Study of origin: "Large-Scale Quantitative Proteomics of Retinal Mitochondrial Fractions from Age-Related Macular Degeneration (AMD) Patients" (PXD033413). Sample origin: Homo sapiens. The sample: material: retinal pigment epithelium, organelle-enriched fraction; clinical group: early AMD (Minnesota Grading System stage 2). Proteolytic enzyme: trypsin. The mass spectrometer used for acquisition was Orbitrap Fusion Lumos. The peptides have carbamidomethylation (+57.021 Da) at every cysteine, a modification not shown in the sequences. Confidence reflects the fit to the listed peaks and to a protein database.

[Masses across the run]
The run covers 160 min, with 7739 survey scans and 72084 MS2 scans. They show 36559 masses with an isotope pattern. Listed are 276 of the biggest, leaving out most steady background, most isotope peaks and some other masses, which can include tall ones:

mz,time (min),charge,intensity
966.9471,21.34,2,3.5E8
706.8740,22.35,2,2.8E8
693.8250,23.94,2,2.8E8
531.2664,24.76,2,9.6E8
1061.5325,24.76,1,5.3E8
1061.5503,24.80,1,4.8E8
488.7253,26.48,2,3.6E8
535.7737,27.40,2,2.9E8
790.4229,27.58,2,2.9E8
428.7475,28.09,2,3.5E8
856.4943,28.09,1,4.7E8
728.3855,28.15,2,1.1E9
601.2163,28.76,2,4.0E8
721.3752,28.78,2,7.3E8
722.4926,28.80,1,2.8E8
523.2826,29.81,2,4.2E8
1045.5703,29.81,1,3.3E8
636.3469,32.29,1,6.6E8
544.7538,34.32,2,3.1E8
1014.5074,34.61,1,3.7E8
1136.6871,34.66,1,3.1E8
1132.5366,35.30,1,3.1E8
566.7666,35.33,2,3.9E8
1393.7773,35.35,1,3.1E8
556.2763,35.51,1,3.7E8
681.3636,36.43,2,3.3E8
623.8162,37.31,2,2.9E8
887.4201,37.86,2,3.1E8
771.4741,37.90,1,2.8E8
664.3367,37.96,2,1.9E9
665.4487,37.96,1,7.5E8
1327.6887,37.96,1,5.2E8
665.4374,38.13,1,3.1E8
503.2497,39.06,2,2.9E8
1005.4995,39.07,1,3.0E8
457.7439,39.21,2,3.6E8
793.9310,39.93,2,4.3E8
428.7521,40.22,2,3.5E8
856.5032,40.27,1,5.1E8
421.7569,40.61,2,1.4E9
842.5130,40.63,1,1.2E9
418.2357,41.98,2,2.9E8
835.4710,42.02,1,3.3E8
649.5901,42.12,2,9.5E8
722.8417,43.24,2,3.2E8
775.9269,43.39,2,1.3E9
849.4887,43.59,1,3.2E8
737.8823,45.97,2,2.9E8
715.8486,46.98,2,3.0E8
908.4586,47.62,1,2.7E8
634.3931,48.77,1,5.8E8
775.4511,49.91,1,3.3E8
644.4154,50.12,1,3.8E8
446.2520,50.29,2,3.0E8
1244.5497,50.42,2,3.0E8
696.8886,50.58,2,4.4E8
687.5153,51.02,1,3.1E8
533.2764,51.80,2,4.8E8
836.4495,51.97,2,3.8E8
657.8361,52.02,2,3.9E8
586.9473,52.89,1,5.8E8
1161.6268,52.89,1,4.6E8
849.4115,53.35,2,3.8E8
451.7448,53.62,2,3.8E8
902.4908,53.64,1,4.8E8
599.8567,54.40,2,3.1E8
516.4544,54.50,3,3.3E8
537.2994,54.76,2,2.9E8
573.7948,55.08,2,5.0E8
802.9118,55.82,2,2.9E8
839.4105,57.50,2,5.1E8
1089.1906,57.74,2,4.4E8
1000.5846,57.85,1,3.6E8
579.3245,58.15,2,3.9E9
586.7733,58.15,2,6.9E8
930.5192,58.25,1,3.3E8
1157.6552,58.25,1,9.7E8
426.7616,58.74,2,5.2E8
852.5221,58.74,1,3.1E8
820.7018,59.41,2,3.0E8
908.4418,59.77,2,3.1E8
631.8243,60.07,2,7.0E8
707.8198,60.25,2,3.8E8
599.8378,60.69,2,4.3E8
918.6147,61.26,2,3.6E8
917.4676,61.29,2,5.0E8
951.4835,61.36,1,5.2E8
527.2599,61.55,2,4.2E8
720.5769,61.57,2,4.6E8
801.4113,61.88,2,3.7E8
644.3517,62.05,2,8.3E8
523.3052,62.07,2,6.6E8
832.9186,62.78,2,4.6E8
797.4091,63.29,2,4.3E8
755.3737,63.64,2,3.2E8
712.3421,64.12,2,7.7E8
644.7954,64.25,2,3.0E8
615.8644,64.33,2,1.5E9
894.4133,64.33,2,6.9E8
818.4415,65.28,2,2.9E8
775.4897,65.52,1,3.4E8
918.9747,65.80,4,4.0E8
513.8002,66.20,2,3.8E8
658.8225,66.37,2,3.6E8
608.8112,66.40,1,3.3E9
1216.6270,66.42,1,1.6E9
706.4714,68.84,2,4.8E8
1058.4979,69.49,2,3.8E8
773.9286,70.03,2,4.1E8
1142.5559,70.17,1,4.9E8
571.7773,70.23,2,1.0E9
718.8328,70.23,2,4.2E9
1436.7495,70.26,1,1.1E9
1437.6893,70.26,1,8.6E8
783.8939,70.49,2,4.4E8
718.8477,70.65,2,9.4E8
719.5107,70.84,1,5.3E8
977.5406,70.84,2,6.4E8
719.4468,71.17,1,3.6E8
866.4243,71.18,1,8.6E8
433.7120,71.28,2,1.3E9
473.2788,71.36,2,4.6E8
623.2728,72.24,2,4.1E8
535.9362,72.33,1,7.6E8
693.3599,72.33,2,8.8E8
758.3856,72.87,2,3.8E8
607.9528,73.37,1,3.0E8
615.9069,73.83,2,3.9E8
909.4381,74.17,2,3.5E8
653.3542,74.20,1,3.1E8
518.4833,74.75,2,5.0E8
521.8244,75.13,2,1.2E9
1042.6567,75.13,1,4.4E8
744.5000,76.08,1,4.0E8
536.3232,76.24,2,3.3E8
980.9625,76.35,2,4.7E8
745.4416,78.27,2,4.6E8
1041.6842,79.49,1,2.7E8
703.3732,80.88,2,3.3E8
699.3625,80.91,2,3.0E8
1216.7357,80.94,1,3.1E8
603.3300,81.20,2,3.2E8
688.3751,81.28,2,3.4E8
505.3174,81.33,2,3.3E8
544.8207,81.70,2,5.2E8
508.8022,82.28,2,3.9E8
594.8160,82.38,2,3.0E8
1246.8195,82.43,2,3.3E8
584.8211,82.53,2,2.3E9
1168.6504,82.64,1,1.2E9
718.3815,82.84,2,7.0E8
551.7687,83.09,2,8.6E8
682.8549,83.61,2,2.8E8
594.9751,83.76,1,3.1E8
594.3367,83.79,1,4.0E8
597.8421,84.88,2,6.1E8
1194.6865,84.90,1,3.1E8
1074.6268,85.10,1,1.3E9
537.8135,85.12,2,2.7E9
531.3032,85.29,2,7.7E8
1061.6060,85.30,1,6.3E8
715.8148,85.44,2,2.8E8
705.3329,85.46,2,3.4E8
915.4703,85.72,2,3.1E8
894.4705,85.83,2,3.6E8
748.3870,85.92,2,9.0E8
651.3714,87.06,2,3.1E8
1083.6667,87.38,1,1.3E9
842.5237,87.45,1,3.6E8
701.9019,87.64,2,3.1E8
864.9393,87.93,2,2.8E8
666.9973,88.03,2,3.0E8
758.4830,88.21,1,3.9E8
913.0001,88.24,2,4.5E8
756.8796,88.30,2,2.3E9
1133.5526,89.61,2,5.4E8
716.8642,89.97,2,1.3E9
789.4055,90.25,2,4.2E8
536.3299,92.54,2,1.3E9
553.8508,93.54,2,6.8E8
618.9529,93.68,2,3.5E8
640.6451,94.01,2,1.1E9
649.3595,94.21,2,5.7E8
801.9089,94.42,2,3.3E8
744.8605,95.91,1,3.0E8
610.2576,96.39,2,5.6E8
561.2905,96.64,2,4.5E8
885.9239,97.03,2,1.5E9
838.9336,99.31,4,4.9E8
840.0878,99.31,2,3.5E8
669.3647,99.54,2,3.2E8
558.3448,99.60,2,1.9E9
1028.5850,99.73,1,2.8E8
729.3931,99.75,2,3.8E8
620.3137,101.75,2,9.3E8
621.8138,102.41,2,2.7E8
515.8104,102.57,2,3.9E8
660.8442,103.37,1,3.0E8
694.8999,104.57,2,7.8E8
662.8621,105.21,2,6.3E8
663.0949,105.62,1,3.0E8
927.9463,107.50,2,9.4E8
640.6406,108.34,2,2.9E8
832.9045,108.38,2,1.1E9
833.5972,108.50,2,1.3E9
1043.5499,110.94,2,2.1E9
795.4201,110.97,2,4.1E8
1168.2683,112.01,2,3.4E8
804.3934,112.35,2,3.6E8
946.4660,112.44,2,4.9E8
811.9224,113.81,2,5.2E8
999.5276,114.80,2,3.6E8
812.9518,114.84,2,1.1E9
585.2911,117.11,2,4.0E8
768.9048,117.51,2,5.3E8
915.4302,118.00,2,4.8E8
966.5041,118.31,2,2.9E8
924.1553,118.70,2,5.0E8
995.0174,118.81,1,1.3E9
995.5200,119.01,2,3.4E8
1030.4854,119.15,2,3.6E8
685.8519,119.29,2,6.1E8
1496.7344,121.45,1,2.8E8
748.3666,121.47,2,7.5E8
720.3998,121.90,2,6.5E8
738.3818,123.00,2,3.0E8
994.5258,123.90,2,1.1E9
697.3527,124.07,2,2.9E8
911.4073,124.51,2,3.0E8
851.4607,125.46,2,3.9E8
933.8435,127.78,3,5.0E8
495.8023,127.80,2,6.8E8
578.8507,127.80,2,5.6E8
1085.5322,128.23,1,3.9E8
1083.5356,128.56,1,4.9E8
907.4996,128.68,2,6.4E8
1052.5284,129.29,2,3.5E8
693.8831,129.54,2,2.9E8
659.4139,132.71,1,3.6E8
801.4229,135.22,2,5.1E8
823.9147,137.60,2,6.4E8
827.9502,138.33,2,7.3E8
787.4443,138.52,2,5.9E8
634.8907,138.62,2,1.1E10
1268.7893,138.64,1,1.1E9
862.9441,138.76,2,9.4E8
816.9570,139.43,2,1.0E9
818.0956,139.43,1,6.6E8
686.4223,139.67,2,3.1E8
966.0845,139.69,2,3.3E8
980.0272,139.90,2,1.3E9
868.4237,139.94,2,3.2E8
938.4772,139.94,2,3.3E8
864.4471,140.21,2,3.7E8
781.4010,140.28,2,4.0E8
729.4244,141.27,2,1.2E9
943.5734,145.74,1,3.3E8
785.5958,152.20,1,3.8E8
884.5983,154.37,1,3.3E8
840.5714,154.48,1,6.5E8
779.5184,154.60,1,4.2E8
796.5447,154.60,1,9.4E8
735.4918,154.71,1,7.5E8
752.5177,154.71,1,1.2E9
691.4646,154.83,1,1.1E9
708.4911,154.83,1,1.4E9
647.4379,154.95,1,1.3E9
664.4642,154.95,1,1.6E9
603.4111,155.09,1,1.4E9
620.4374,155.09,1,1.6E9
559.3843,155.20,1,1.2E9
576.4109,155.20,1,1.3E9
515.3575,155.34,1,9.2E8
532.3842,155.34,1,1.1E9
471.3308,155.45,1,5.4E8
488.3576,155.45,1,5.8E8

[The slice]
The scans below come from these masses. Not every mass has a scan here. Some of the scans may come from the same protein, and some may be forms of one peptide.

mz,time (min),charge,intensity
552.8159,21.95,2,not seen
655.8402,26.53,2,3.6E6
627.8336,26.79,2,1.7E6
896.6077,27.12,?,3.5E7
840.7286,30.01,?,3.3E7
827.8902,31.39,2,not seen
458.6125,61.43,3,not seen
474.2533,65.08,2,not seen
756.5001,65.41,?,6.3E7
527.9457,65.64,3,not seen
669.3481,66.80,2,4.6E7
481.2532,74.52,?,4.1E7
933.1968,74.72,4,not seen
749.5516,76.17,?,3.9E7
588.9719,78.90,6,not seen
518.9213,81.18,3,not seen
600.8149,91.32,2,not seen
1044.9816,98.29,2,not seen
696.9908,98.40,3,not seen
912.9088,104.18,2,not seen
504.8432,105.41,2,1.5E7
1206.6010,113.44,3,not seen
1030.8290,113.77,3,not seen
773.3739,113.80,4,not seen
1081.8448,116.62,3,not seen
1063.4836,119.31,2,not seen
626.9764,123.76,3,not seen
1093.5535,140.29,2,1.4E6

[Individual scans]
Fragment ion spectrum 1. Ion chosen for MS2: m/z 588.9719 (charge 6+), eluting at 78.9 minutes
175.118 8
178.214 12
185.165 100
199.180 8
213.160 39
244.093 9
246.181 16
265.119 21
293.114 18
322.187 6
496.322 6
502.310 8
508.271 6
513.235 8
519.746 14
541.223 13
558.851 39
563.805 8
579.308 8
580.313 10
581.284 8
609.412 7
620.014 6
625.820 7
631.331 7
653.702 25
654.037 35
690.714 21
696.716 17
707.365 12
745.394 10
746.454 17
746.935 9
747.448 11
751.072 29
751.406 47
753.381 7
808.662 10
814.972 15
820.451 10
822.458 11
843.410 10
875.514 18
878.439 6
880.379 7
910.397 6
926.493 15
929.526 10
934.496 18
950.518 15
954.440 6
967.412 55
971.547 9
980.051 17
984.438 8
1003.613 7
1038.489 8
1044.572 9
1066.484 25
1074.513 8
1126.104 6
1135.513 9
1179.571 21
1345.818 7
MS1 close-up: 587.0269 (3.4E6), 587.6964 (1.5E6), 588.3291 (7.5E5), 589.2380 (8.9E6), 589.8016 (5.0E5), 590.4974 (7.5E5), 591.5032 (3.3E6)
First choice: LVSGMQHPGSAGGVYETTQHFIDIKEHLHIVK
P(correct): 0.90
Protein: Protein ERGIC-53 (LMAN1, P49257)
Labelled peaks: 185.165 (a2), 751.406 (y18 3+ 13C), 558.851 (y9 2+), 213.160 (b2), 654.037 (y16 3+ 13C), 751.072 (y18 3+), 653.702 (y16 3+), 265.119 (int YE-CO), 1179.571 (b13), 875.514 (y7), 293.114 (int YE), 980.051 (y16 2+), 696.716 (y17 3+), 246.181 (y2), 814.972 (y13 2+), 929.526 (y15 2+), 1044.572 (y17 2+), 502.310 (y8 2+), 581.284 (b13-H2O 2+), 1003.613 (y8), 609.412 (y5), 753.381 (b7), 1126.104 (y18 2+), 496.322 (y4), 620.014 (y15 3+)

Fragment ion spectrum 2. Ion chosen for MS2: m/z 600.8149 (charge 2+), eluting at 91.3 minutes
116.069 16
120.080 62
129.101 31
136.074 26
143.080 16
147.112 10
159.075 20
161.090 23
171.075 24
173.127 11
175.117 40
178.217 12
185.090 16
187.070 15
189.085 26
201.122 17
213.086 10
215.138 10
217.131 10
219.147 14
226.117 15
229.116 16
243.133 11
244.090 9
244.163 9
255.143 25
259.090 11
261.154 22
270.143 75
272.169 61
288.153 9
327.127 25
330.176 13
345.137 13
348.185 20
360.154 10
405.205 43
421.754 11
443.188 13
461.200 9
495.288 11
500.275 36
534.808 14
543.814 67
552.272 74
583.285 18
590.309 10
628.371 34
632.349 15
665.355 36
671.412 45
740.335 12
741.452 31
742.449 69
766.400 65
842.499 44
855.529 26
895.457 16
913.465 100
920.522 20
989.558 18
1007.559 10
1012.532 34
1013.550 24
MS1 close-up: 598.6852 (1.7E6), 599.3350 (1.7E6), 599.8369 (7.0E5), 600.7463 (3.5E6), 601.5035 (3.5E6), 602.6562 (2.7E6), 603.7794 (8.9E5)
First choice: STVFTIFGSNK
P(correct): 0.99
Protein: Sortilin-related receptor (SORL1, Q92673)
Labelled peaks: 913.465 (y8), 270.143 (b3-H2O), 552.272 (y5), 766.400 (y7), 120.080 (imm F), 405.205 (y4), 665.355 (y6), 1012.532 (y9), 129.101 (y1-H2O), 189.085 (b2), 171.075 (b2-H2O), 161.090 (a2), 261.154 (y2), 348.185 (y3), 895.457 (y8-H2O), 330.176 (y3-H2O), 147.112 (y1), 288.153 (b3)

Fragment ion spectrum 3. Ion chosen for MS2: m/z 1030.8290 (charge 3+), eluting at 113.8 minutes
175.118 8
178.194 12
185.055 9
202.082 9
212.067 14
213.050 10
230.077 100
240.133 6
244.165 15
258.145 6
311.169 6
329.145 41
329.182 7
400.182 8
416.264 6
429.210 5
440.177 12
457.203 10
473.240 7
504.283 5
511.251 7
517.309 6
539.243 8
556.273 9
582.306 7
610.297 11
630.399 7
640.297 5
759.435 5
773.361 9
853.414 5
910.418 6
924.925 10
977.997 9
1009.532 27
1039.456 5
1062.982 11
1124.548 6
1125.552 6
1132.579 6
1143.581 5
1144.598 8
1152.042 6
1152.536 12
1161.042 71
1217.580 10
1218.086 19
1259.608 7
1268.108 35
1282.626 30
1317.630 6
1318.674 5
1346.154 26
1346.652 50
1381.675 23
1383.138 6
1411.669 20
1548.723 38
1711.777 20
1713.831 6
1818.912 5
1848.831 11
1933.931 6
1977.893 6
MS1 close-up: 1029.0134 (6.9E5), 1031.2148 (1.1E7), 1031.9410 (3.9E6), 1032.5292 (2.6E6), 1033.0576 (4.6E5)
First choice: DNVAGVTLPVFEHYHEGTDSYELTGLAR
P(correct): 0.99
Protein: V-type proton ATPase subunit D (ATP6V1D, Q9Y5K8)
Labelled peaks: 230.077 (b2), 1161.042 (y20 2+), 1346.652 (y24 2+ 13C), 329.145 (b3), 1548.723 (y14), 1268.108 (y22 2+), 1282.626 (y12), 1009.532 (y9), 1346.154 (y24 2+), 1381.675 (y25 2+), 1711.777 (y15), 1411.669 (y13), 1218.086 (y21 2+ 13C), 212.067 (b2-H2O), 1152.536 (y20-NH3 2+), 440.177 (b5-NH3), 610.297 (int PVFEH), 1062.982 (y18 2+), 457.203 (b5), 924.925 (y16 2+), 1217.580 (y21 2+), 213.050 (b2-NH3), 556.273 (b6), 202.082 (a2), 773.361 (int PVFEHY), 400.182 (b4), 175.118 (y1), 539.243 (b6-NH3), 329.182 (int AGVT), 473.240 (int PVFE), 630.399 (y6), 1259.608 (y22-NH3 2+), 416.264 (y4), 1977.893 (y17), 1125.552 (y10 13C), 240.133 (int GVT-H2O), 517.309 (y5), 1124.548 (y10), 1152.042 (y20-H2O 2+), 258.145 (int GVT), 429.210 (a5), 640.297 (b7-NH3), 759.435 (y7)

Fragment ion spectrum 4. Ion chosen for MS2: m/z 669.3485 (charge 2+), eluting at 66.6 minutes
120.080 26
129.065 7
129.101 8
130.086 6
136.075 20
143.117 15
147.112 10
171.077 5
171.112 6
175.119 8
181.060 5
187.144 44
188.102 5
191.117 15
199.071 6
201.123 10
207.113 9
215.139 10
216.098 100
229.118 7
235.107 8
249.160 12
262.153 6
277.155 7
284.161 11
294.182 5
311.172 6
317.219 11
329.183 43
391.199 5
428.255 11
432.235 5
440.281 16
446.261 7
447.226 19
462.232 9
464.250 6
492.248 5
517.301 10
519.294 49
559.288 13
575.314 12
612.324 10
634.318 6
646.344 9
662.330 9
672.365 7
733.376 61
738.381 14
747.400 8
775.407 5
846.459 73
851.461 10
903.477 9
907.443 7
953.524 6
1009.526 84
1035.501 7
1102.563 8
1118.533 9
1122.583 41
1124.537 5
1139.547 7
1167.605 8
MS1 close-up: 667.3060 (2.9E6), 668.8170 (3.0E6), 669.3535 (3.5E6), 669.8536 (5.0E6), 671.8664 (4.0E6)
First choice: TNLYISEAEGLK
P(correct): 0.99
Protein: Sortilin-related receptor (SORL1, Q92673)
Labelled peaks: 216.098 (b2), 1009.526 (y9), 846.459 (y8), 733.376 (y7), 329.183 (b3), 136.075 (imm Y), 143.117 (int GL-CO), 249.160 (int LY-CO), 428.255 (y4-H2O), 317.219 (y3), 201.123 (int IS), 517.301 (y5), 147.112 (y1), 646.344 (y6), 129.101 (y1-H2O), 446.261 (y4), 277.155 (int LY), 311.172 (b3-H2O), 199.071 (b2-NH3), 130.086 (y1-NH3), 464.250 (a4), 171.112 (int GL), 188.102 (a2), 492.248 (b4), 391.199 (int NLY)

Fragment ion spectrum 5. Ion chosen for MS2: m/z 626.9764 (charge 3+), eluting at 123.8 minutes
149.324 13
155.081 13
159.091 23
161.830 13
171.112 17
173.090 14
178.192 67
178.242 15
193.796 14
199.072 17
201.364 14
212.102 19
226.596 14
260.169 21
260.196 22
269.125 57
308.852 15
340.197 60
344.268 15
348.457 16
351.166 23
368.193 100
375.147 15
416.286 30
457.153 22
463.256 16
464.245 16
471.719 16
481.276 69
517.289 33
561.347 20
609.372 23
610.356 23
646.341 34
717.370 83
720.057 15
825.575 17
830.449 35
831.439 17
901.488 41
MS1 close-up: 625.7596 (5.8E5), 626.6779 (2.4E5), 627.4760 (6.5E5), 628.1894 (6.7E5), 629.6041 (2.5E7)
First choice: AVCMLSNTTAIAEAWAR[+14.0157]
P(correct): 0.40
Protein: Tubulin alpha-1A chain (TUBA1A, Q71U36) (or a close relative), if the peptide is right
Labelled peaks: 717.370 (y6), 901.488 (y8), 830.449 (y7), 646.341 (y5), 517.289 (y4), 159.091 (imm W), 260.169 (y2), 171.112 (b2)

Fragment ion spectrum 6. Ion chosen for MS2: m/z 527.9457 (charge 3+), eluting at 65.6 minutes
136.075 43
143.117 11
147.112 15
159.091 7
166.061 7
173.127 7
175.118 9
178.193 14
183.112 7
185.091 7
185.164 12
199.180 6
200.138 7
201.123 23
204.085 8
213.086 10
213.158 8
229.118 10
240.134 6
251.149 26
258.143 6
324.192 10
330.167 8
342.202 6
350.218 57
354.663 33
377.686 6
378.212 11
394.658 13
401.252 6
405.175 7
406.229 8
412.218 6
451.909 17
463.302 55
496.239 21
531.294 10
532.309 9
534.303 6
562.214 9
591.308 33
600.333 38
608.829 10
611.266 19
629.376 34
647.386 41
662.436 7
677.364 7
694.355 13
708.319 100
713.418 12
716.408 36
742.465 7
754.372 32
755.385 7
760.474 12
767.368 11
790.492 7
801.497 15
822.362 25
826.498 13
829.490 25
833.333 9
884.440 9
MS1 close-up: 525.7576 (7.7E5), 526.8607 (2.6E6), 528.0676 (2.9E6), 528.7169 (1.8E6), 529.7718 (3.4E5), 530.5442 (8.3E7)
First choice: IHVLPSLNPDGYEK
P(correct): 0.99
Protein: Inactive carboxypeptidase-like protein X2 (CPXM2, Q8N436)
Labelled peaks: 708.319 (y6), 350.218 (b3), 463.302 (b4), 136.075 (imm Y), 647.386 (b6), 629.376 (b6-H2O), 354.663 (y6 2+), 251.149 (b2), 822.362 (y7), 201.123 (int SL), 496.239 (y4), 611.266 (y5), 147.112 (y1), 185.164 (int VL-CO), 760.474 (b7), 213.086 (int PD), 562.214 (int PDGYE), 213.158 (int VL), 185.091 (int PS), 742.465 (b7-H2O), 173.127 (int SL-CO), 183.112 (int SL-H2O), 412.218 (int PSLN), 258.143 (y2-H2O)
Looks chimeric with: EVLLPEVGAK, charge 2, m/z 527.81; its peaks: 229.118 (b2), 342.202 (b3), 600.333 (y6), 713.418 (y7), 826.498 (y8)

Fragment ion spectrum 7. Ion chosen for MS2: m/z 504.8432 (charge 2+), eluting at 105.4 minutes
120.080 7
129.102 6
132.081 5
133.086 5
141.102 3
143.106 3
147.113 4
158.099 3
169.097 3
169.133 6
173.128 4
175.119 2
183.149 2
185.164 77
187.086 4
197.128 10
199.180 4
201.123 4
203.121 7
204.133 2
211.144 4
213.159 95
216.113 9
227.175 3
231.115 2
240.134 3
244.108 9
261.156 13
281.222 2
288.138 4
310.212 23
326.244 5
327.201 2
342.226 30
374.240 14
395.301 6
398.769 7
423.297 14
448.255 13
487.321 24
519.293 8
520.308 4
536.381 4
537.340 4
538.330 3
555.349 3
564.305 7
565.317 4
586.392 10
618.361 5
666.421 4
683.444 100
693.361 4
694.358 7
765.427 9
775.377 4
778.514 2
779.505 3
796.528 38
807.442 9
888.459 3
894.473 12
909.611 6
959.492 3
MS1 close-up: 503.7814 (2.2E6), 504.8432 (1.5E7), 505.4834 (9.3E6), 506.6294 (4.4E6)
First choice: VLLPVLLNK
P(correct): 0.99
Protein: Syntaxin-binding protein 3 (STXBP3, O00186)
Labelled peaks: 683.444 (y6), 213.159 (b2), 185.164 (a2), 796.528 (y7), 342.226 (y6 2+), 487.321 (y4), 310.212 (int LPV), 423.297 (b4), 374.240 (y3), 261.156 (y2), 586.392 (y5), 197.128 (int PV), 398.769 (y7 2+), 169.133 (int PV-CO), 129.102 (y1-H2O), 395.301 (a4), 909.611 (y8), 326.244 (b3), 666.421 (y6-NH3), 537.340 (int PVLLN), 147.113 (y1), 199.180 (int LL-CO), 211.144 (int LP), 779.505 (y7-NH3), 227.175 (int LL), 183.149 (int LP-CO)

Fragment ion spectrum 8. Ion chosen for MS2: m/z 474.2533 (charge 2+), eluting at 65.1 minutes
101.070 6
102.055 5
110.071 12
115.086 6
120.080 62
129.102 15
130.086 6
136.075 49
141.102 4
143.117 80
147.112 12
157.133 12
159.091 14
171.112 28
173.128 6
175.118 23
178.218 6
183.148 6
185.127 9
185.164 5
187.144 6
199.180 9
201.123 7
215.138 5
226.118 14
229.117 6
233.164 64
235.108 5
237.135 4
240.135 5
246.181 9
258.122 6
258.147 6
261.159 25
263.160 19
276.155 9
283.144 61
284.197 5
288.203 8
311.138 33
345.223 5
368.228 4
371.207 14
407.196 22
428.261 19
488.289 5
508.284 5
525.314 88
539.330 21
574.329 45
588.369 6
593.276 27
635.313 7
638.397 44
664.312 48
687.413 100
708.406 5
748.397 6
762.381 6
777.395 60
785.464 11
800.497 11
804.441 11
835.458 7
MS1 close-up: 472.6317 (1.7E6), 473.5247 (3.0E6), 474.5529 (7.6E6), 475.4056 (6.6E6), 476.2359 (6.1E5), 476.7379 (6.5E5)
First choice: AVIAWMEK
P(correct): 0.99
Protein: Inactive carboxypeptidase-like protein X2 (CPXM2, Q8N436)
Labelled peaks: 143.117 (a2), 777.395 (y6), 664.312 (y5), 171.112 (b2), 593.276 (y4), 407.196 (y3), 129.102 (y1-H2O), 371.207 (int IAW), 159.091 (imm W), 147.112 (y1), 276.155 (y2), 130.086 (y1-NH3), 258.147 (y2-H2O), 102.055 (imm E), 284.197 (b3)

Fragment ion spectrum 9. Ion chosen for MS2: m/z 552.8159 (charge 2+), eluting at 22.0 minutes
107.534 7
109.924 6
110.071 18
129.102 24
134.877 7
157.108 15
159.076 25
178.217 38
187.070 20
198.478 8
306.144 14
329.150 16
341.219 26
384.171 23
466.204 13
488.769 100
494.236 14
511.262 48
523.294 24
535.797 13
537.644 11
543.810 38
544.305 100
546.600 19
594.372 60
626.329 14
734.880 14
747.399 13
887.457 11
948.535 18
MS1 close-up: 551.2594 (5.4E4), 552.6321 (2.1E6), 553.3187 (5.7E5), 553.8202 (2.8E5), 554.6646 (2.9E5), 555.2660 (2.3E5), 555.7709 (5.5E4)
First choice: RPQEPRPPK
P(correct): 0.90
Protein: Inactive carboxypeptidase-like protein X2 (CPXM2, Q8N436)
Labelled peaks: 544.305 (parent-NH3 2+), 594.372 (y5), 511.262 (b4), 543.810 (parent-H2O 2+), 341.219 (y3), 129.102 (y1-H2O), 948.535 (y8), 494.236 (b4-NH3), 747.399 (b6-NH3)

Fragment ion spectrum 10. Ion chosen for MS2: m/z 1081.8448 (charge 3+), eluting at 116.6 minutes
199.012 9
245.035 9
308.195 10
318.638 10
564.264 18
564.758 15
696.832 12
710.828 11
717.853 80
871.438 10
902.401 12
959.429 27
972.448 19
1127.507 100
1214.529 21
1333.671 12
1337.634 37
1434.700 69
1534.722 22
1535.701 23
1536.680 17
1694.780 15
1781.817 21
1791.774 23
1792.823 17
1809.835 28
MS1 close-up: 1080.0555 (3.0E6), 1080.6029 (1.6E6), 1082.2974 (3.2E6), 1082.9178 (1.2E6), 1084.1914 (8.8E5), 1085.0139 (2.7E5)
First choice: EPYYARPEPELETFSPPLPAGPGEEWER
P(correct): 0.60
Protein: Inactive carboxypeptidase-like protein X2 (CPXM2, Q8N436), if the peptide is right
Labelled peaks: 1127.507 (y10), 717.853 (y13 2+), 1434.700 (y13), 1337.634 (y12), 1809.835 (b15), 959.429 (y8), 1214.529 (b10-H2O), 564.264 (y10 2+), 1792.823 (b15-NH3), 902.401 (y7), 308.195 (int PPL)

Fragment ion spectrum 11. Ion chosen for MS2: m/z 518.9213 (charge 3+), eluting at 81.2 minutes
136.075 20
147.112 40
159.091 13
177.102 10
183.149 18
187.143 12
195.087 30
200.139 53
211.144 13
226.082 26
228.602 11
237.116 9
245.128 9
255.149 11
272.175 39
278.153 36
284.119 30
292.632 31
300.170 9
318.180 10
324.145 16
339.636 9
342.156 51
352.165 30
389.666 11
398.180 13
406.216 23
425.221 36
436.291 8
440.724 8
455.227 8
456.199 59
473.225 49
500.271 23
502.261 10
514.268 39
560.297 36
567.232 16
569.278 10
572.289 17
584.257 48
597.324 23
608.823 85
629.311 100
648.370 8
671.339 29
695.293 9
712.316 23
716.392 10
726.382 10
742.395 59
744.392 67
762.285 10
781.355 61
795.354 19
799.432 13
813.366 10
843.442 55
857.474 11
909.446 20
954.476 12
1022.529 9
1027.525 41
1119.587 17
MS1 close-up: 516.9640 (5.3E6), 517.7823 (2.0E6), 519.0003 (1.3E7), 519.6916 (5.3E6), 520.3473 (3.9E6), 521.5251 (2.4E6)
First choice: HGFNQQTLGFFMK
P(correct): 0.99
Protein: CAAX prenyl protease 1 homolog (ZMPSTE24, O75844)
Labelled peaks: 629.311 (y5), 456.199 (b4), 742.395 (y6), 843.442 (y7), 342.156 (b3), 584.257 (b5), 147.112 (y1), 278.153 (y2), 425.221 (y3), 292.632 (b5 2+), 352.165 (int GFF), 284.119 (b5-NH3 2+), 195.087 (b2), 712.316 (b6), 795.354 (b7-H2O), 572.289 (y4), 324.145 (b3-H2O), 567.232 (b5-NH3), 398.180 (b7-H2O 2+), 954.476 (y8-NH3), 228.602 (b4 2+), 318.180 (int LGF), 813.366 (b7), 695.293 (b6-NH3)
Looks chimeric with: KEIEPFLPPLKPDYCVK, charge 4, m/z 519.03; its peaks: 500.271 (b4), 569.278 (y4), 597.324 (b5), 744.392 (b6), 781.355 (y6), 857.474 (b7), 909.446 (y7), 1022.529 (y8), 1119.587 (y9)

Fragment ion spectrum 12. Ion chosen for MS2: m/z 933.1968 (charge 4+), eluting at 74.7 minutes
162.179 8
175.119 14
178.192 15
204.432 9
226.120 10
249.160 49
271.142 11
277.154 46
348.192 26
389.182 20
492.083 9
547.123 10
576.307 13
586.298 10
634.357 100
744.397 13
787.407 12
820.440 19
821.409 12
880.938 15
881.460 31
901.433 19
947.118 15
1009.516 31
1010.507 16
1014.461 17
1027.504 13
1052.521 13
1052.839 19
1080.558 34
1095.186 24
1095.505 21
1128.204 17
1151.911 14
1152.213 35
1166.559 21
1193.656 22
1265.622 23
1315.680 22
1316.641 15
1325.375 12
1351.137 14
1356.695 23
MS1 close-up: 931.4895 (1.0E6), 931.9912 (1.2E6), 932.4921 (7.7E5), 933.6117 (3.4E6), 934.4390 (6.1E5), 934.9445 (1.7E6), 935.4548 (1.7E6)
First choice: LYAVEISDHPGEHEVGEPEFHYIAGAHGNEVLGR via the M+1 peak
P(correct): 0.90
Protein: Inactive carboxypeptidase-like protein X2 (CPXM2, Q8N436)
Labelled peaks: 249.160 (a2), 277.154 (b2), 1080.558 (y11), 881.460 (y8), 1009.516 (y10), 348.192 (b3), 1356.695 (y13), 1193.656 (y12), 1166.559 (b32 3+), 1052.839 (b29 3+), 1010.507 (b9-H2O), 1351.137 (y25 2+), 175.119 (y1), 576.307 (b5), 744.397 (y7)

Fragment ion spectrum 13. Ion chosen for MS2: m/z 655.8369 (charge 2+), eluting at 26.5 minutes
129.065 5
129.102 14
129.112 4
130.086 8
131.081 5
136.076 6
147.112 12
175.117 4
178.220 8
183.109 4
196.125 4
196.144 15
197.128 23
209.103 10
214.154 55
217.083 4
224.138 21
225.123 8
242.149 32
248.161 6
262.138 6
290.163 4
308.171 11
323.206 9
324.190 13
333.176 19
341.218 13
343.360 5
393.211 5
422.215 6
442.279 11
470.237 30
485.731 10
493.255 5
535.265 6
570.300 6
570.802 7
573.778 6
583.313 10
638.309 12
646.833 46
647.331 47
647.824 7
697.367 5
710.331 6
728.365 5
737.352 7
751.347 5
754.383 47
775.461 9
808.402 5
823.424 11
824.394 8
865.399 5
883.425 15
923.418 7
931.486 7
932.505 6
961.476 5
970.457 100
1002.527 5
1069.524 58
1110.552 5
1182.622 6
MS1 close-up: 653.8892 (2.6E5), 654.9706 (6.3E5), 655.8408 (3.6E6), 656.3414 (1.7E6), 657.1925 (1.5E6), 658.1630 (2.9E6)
First choice: QLVSEGNIHADK
P(correct): 0.99
Protein: Spectrin beta chain, non-erythrocytic 2 (SPTBN2, O15020)
Labelled peaks: 970.457 (y9), 1069.524 (y10), 214.154 (a2), 754.383 (y7), 647.331 (parent-NH3 2+), 646.833 (parent-H2O 2+), 242.149 (b2), 470.237 (y4), 224.138 (b2-H2O), 333.176 (y3), 883.425 (y8), 129.102 (y1-H2O), 341.218 (b3), 324.190 (b3-NH3), 147.112 (y1), 823.424 (b8-H2O), 209.103 (int HA), 485.731 (y9 2+), 583.313 (y5), 323.206 (b3-H2O), 225.123 (b2-NH3), 130.086 (y1-NH3), 737.352 (y7-NH3), 1182.622 (y11), 422.215 (int GNIH), 573.778 (b11-H2O 2+), 262.138 (y2), 535.265 (y10 2+), 961.476 (b9-NH3), 728.365 (b7), 697.367 (y6), 217.083 (int SE)

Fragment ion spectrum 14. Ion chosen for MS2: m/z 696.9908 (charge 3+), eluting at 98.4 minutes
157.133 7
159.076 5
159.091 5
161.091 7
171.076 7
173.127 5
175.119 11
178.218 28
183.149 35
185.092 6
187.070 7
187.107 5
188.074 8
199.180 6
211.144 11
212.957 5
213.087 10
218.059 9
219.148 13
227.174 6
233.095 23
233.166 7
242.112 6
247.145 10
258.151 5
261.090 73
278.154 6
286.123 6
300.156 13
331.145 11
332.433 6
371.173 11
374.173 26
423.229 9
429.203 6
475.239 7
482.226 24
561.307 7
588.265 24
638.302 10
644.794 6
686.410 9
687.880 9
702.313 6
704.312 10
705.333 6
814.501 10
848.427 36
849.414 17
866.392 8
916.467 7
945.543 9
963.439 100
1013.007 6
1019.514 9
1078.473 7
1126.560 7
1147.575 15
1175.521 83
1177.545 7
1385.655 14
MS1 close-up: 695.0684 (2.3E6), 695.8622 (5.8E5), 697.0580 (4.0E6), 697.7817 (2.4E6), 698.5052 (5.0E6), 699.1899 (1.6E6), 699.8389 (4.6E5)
First choice: MEILGCPLPDPNNYYHR
P(correct): 0.99
Protein: Inactive carboxypeptidase-like protein X2 (CPXM2, Q8N436)
Labelled peaks: 963.439 (y7), 1175.521 (y9), 261.090 (b2), 183.149 (int PL-CO), 374.173 (b3), 588.265 (y9 2+), 482.226 (y7 2+), 233.095 (a2), 1385.655 (y11), 331.145 (int LGC), 211.144 (int PL), 371.173 (int CPL), 175.119 (y1), 213.087 (int PD), 638.302 (y4), 704.312 (b6), 218.059 (int GC), 866.392 (y6), 475.239 (y3), 1078.473 (y8), 199.180 (int IL-CO), 227.174 (int IL), 185.092 (int PD-CO)

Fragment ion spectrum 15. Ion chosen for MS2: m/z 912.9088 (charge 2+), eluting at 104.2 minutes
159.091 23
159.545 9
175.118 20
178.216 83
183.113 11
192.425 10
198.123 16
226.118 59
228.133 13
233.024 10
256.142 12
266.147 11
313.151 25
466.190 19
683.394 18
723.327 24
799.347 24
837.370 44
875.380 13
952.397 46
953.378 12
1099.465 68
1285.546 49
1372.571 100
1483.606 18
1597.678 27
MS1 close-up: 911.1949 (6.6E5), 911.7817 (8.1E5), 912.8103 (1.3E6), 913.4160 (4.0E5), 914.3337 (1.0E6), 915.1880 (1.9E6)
First choice: INPQSWFDNGSICMR
P(correct): 0.99
Protein: Inactive carboxypeptidase-like protein X2 (CPXM2, Q8N436)
Labelled peaks: 1372.571 (y11), 1099.465 (y9), 226.118 (int PQ), 1285.546 (y10), 952.397 (y8), 837.370 (y7), 1597.678 (y13), 313.151 (int PQS), 799.347 (y13 2+), 723.327 (y6), 159.091 (imm W), 175.118 (y1), 466.190 (y3), 1483.606 (y12-NH3), 198.123 (int PQ-CO), 228.133 (b2)

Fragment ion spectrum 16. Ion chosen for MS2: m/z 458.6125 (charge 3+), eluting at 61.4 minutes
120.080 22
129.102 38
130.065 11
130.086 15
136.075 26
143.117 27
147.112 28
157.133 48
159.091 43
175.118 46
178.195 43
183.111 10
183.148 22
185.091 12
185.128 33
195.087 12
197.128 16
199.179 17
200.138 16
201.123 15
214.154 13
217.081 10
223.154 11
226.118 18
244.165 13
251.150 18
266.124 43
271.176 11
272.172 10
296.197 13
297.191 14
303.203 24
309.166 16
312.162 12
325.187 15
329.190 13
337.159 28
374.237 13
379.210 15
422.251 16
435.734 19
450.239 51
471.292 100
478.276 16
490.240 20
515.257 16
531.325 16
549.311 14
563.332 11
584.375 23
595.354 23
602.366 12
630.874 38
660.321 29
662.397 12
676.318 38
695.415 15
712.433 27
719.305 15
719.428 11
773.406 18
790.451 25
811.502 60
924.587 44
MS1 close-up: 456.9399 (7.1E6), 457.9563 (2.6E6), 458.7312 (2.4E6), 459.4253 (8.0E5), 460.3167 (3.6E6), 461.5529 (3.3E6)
First choice: LAAGHLVQLPAGVK
P(correct): 0.99
Protein: Lanosterol 14-alpha demethylase (CYP51A1, Q16850)
Labelled peaks: 471.292 (y5), 811.502 (y8), 450.239 (b5), 157.133 (a2), 924.587 (y9), 266.124 (int AGH), 129.102 (y1-H2O), 630.874 (y13 2+), 185.128 (b2), 147.112 (y1), 337.159 (int AAGH), 712.433 (y7), 790.451 (b8), 303.203 (y3), 595.354 (y12 2+), 584.375 (y6), 251.150 (int HL), 226.118 (int PAG), 422.251 (a5), 478.276 (int HLVQ), 531.325 (y10 2+), 130.086 (y1-NH3), 695.415 (y7-NH3), 379.210 (int AGHL), 325.187 (int PAGV), 374.237 (y4), 195.087 (int GH), 662.397 (b7), 223.154 (int HL-CO), 563.332 (b6)

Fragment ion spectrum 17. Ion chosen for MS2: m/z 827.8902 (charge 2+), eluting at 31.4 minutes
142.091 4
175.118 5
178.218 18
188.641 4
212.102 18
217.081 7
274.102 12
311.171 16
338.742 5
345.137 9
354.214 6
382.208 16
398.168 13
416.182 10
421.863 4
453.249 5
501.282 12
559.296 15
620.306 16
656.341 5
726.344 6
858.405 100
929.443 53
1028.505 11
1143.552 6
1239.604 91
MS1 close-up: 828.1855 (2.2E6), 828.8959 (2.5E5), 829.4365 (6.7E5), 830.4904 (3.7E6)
First choice: TDGAAPNVAPSDVGGGGGR
P(correct): 0.99
Protein: Contactin-1 (CNTN1, Q12860)
Labelled peaks: 858.405 (y10), 1239.604 (y14), 929.443 (y11), 212.102 (int PN), 311.171 (int PNV), 382.208 (int APNV), 620.306 (y14 2+), 559.296 (y7), 398.168 (b5-H2O), 274.102 (b3), 1028.505 (y12), 416.182 (b5), 345.137 (b4), 217.081 (b2), 726.344 (b8), 175.118 (y1)

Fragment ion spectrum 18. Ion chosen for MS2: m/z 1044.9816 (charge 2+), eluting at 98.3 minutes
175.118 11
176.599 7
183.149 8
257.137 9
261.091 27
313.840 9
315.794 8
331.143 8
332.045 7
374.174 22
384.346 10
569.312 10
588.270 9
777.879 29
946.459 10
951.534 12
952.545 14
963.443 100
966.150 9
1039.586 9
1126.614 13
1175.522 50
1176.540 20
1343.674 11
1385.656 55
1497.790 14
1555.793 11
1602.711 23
The same neutral mass as scan 14, at another charge and at about the same time. Shared peaks include that scan's b2, b3, y1, y7, y9, y9 2+ and y11.
First choice: MEILGCPLPDPNNYYHR
P(correct): 0.90
Protein: Inactive carboxypeptidase-like protein X2 (CPXM2, Q8N436)
Labelled peaks: 963.443 (y7), 1385.656 (y11), 1175.522 (y9), 261.091 (b2), 1602.711 (y13), 374.174 (b3), 175.118 (y1), 588.270 (y9 2+), 331.143 (int LGC)

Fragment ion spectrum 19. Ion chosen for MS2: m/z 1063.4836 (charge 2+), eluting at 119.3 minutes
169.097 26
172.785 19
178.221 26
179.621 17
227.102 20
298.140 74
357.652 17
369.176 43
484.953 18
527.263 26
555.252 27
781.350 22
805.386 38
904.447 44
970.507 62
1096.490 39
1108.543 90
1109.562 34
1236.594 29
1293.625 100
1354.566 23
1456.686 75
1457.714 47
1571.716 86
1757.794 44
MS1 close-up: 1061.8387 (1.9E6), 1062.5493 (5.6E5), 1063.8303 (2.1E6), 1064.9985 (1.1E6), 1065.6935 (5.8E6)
First choice: APEAWDYGQGFVNE[+14.0157]EMIR
P(correct): 0.35
Also possible: APEAWDYGQGFVNEE[+14.0157]MIR, probability 0.35; APEAWDYGQGFVNEEMIR[+14.0157], probability 0.10
The peaks do not settle the modification site.
Protein: NADH-cytochrome b5 reductase 3 (CYB5R3, P00387)
Labelled peaks for the first candidate: 1293.625 (y11), 1108.543 (y9), 1571.716 (y13), 1456.686 (y12), 298.140 (b3), 904.447 (y7), 1757.794 (y14), 369.176 (b4), 805.386 (y6), 1236.594 (y10), 555.252 (b5), 527.263 (a5), 169.097 (b2), 227.102 (int PE)

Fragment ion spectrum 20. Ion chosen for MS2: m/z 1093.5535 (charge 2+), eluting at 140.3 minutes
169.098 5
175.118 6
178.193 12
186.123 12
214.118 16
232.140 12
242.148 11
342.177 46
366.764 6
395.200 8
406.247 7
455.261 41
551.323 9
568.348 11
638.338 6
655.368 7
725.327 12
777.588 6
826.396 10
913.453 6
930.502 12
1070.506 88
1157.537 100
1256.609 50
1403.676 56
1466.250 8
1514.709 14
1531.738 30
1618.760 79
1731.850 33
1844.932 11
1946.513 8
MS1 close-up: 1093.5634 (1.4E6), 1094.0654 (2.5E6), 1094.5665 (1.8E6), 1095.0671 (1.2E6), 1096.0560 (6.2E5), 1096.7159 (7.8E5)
First choice: NVQLLSQFVSPFTGCIYGR
P(correct): 0.99
Protein: Small ribosomal subunit protein bS18m (MRPS18C, Q9Y3D5)
Labelled peaks: 1157.537 (y10), 1070.506 (y9), 1618.760 (y14), 1403.676 (y12), 1256.609 (y11), 342.177 (b3), 455.261 (b4), 1731.850 (y15), 1531.738 (y13), 214.118 (b2), 1514.709 (y13-NH3), 186.123 (a2), 930.502 (b8), 232.140 (y2), 568.348 (b5), 242.148 (int QL), 1844.932 (y16), 826.396 (y7), 551.323 (b5-NH3), 395.200 (y3), 655.368 (b6), 175.118 (y1)

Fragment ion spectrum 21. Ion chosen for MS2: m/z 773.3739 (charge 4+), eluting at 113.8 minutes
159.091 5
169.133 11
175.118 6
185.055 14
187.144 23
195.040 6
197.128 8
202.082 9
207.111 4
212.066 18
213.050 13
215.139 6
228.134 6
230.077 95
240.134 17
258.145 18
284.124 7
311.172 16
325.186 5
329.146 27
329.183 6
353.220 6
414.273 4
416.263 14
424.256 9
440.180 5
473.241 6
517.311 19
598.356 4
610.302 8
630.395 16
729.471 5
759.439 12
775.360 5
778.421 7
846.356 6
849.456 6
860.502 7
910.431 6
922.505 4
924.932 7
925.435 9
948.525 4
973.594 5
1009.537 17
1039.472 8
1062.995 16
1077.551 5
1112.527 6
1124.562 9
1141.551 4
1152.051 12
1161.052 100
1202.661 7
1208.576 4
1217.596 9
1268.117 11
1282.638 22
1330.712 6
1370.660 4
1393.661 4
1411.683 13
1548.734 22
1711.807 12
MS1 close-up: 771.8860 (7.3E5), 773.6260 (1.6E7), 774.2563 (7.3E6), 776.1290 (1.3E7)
The same neutral mass as scan 3, in a different charge state and at about the same time. The peaks in common include that scan's y13, y14, y15, y16 2+, y18 2+, y20 2+, y21 2+ and y22 2+.
First choice: DNVAGVTLPVFEHYHEGTDSYELTGLAR
P(correct): 0.99
Protein: V-type proton ATPase subunit D (ATP6V1D, Q9Y5K8)
Labelled peaks: 1161.052 (y20 2+), 230.077 (b2), 329.146 (b3), 187.144 (int TL-CO), 1282.638 (y12), 1548.734 (y14), 517.311 (y5), 212.066 (b2-H2O), 258.145 (int GVT), 1009.537 (y9), 240.134 (int GVT-H2O), 630.395 (y6), 1062.995 (y18 2+), 416.263 (y4), 1411.683 (y13), 213.050 (b2-NH3), 1152.051 (y20-H2O 2+), 759.439 (y7), 1711.807 (y15), 1268.117 (y22 2+), 169.133 (int PV-CO), 925.435 (y16 2+ 13C), 202.082 (a2), 1124.562 (y10), 1217.596 (y21 2+), 197.128 (int PV), 610.302 (int PVFEH), 924.932 (y16 2+), 329.183 (int AGVT), 473.241 (int PVFE), 228.134 (int VAG), 1112.527 (y19 2+), 215.139 (int TL), 175.118 (y1), 849.456 (b9-H2O), 440.180 (b5-NH3), 922.505 (y8), 1393.661 (y13-H2O), 948.525 (b10-H2O), 1208.576 (y11-NH3)

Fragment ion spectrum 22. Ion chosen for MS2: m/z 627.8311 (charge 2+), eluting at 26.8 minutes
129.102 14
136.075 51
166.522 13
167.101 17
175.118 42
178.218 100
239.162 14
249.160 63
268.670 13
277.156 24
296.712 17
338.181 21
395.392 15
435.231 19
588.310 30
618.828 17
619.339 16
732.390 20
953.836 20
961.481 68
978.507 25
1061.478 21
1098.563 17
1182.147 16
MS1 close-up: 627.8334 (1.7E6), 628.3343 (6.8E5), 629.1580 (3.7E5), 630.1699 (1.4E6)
First choice: YLSAATGRPYR
P(correct): 0.90
Protein: Protein FMC1 homolog (FMC1, Q96HJ9)
Labelled peaks: 961.481 (y9-NH3), 249.160 (a2), 136.075 (imm Y), 175.118 (y1), 978.507 (y9), 277.156 (b2), 338.181 (y2), 618.828 (parent-H2O 2+)

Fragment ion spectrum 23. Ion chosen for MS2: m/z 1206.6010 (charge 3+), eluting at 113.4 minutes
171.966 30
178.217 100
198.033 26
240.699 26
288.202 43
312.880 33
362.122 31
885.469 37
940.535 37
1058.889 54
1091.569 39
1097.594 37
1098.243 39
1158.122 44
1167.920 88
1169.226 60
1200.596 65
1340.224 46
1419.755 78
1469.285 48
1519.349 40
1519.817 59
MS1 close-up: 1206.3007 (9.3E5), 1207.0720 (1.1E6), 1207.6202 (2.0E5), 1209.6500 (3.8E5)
First choice: DPDDHTVCHLLFAN[+0.9840]QTEKDILLRPELEELR
P(correct): 0.40
Also possible: DPDDHTVCHLLFANQ[+0.9840]TEKDILLRPELEELR, probability 0.10
The peaks do not settle the modification site.
Protein: NADH-cytochrome b5 reductase 3 (CYB5R3, P00387), if the peptide is right
Labelled peaks for the first candidate: 1419.755 (y23 2+), 1200.596 (parent-H2O 3+), 1519.817 (y25 2+), 1469.285 (y24 2+), 1158.122 (y19 2+), 288.202 (y2), 885.469 (y7)

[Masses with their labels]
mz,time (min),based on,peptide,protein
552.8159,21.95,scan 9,RPQEPRPPK,CPXM2
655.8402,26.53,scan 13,QLVSEGNIHADK,SPTBN2
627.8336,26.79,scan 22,YLSAATGRPYR,FMC1
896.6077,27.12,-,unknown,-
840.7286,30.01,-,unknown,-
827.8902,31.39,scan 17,TDGAAPNVAPSDVGGGGGR,CNTN1
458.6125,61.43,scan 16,LAAGHLVQLPAGVK,CYP51A1
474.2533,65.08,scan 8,AVIAWMEK,CPXM2
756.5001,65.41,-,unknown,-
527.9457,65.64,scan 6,IHVLPSLNPDGYEK,CPXM2
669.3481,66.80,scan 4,TNLYISEAEGLK,SORL1
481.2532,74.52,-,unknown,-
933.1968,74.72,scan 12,LYAVEISDHPGEHEVGEPEFHYIAGAHGNEVLGR via the M+1 peak,CPXM2
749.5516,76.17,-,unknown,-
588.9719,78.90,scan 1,LVSGMQHPGSAGGVYETTQHFIDIKEHLHIVK,LMAN1
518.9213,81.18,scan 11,HGFNQQTLGFFMK,ZMPSTE24
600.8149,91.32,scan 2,STVFTIFGSNK,SORL1
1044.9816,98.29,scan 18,MEILGCPLPDPNNYYHR,CPXM2
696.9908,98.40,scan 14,MEILGCPLPDPNNYYHR,CPXM2
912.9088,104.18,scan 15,INPQSWFDNGSICMR,CPXM2
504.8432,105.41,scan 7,VLLPVLLNK,STXBP3
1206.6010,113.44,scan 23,DPDDHTVCHLLFAN[+0.9840]QTEKDILLRPELEELR (only a guess),"CYB5R3, if the peptide is right"
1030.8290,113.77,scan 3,DNVAGVTLPVFEHYHEGTDSYELTGLAR,ATP6V1D
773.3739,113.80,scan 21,DNVAGVTLPVFEHYHEGTDSYELTGLAR,ATP6V1D
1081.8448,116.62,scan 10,EPYYARPEPELETFSPPLPAGPGEEWER (uncertain),"CPXM2, if the peptide is right"
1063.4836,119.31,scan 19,APEAWDYGQGFVNE[+14.0157]EMIR (site uncertain),CYB5R3
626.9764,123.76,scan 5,AVCMLSNTTAIAEAWAR[+14.0157] (only a guess),"TUBA1A (or a close relative), if the peptide is right"
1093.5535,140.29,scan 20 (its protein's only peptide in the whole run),NVQLLSQFVSPFTGCIYGR,MRPS18C (rests on one peptide)

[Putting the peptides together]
- Scans 2 and 4: 2 peptides of Sortilin-related receptor (SORL1, Q92673). These scans cover residues 370-381 and 594-604 of its 2214 residues.
- Scans 6, 8, 9, 12, 14, 15 and 18: 6 peptides of Inactive carboxypeptidase-like protein X2 (CPXM2, Q8N436). These scans cover residues 72-80, 273-304, 353-386, 416-429 and 500-507 of its 756 residues. Scan 10 may belong here too.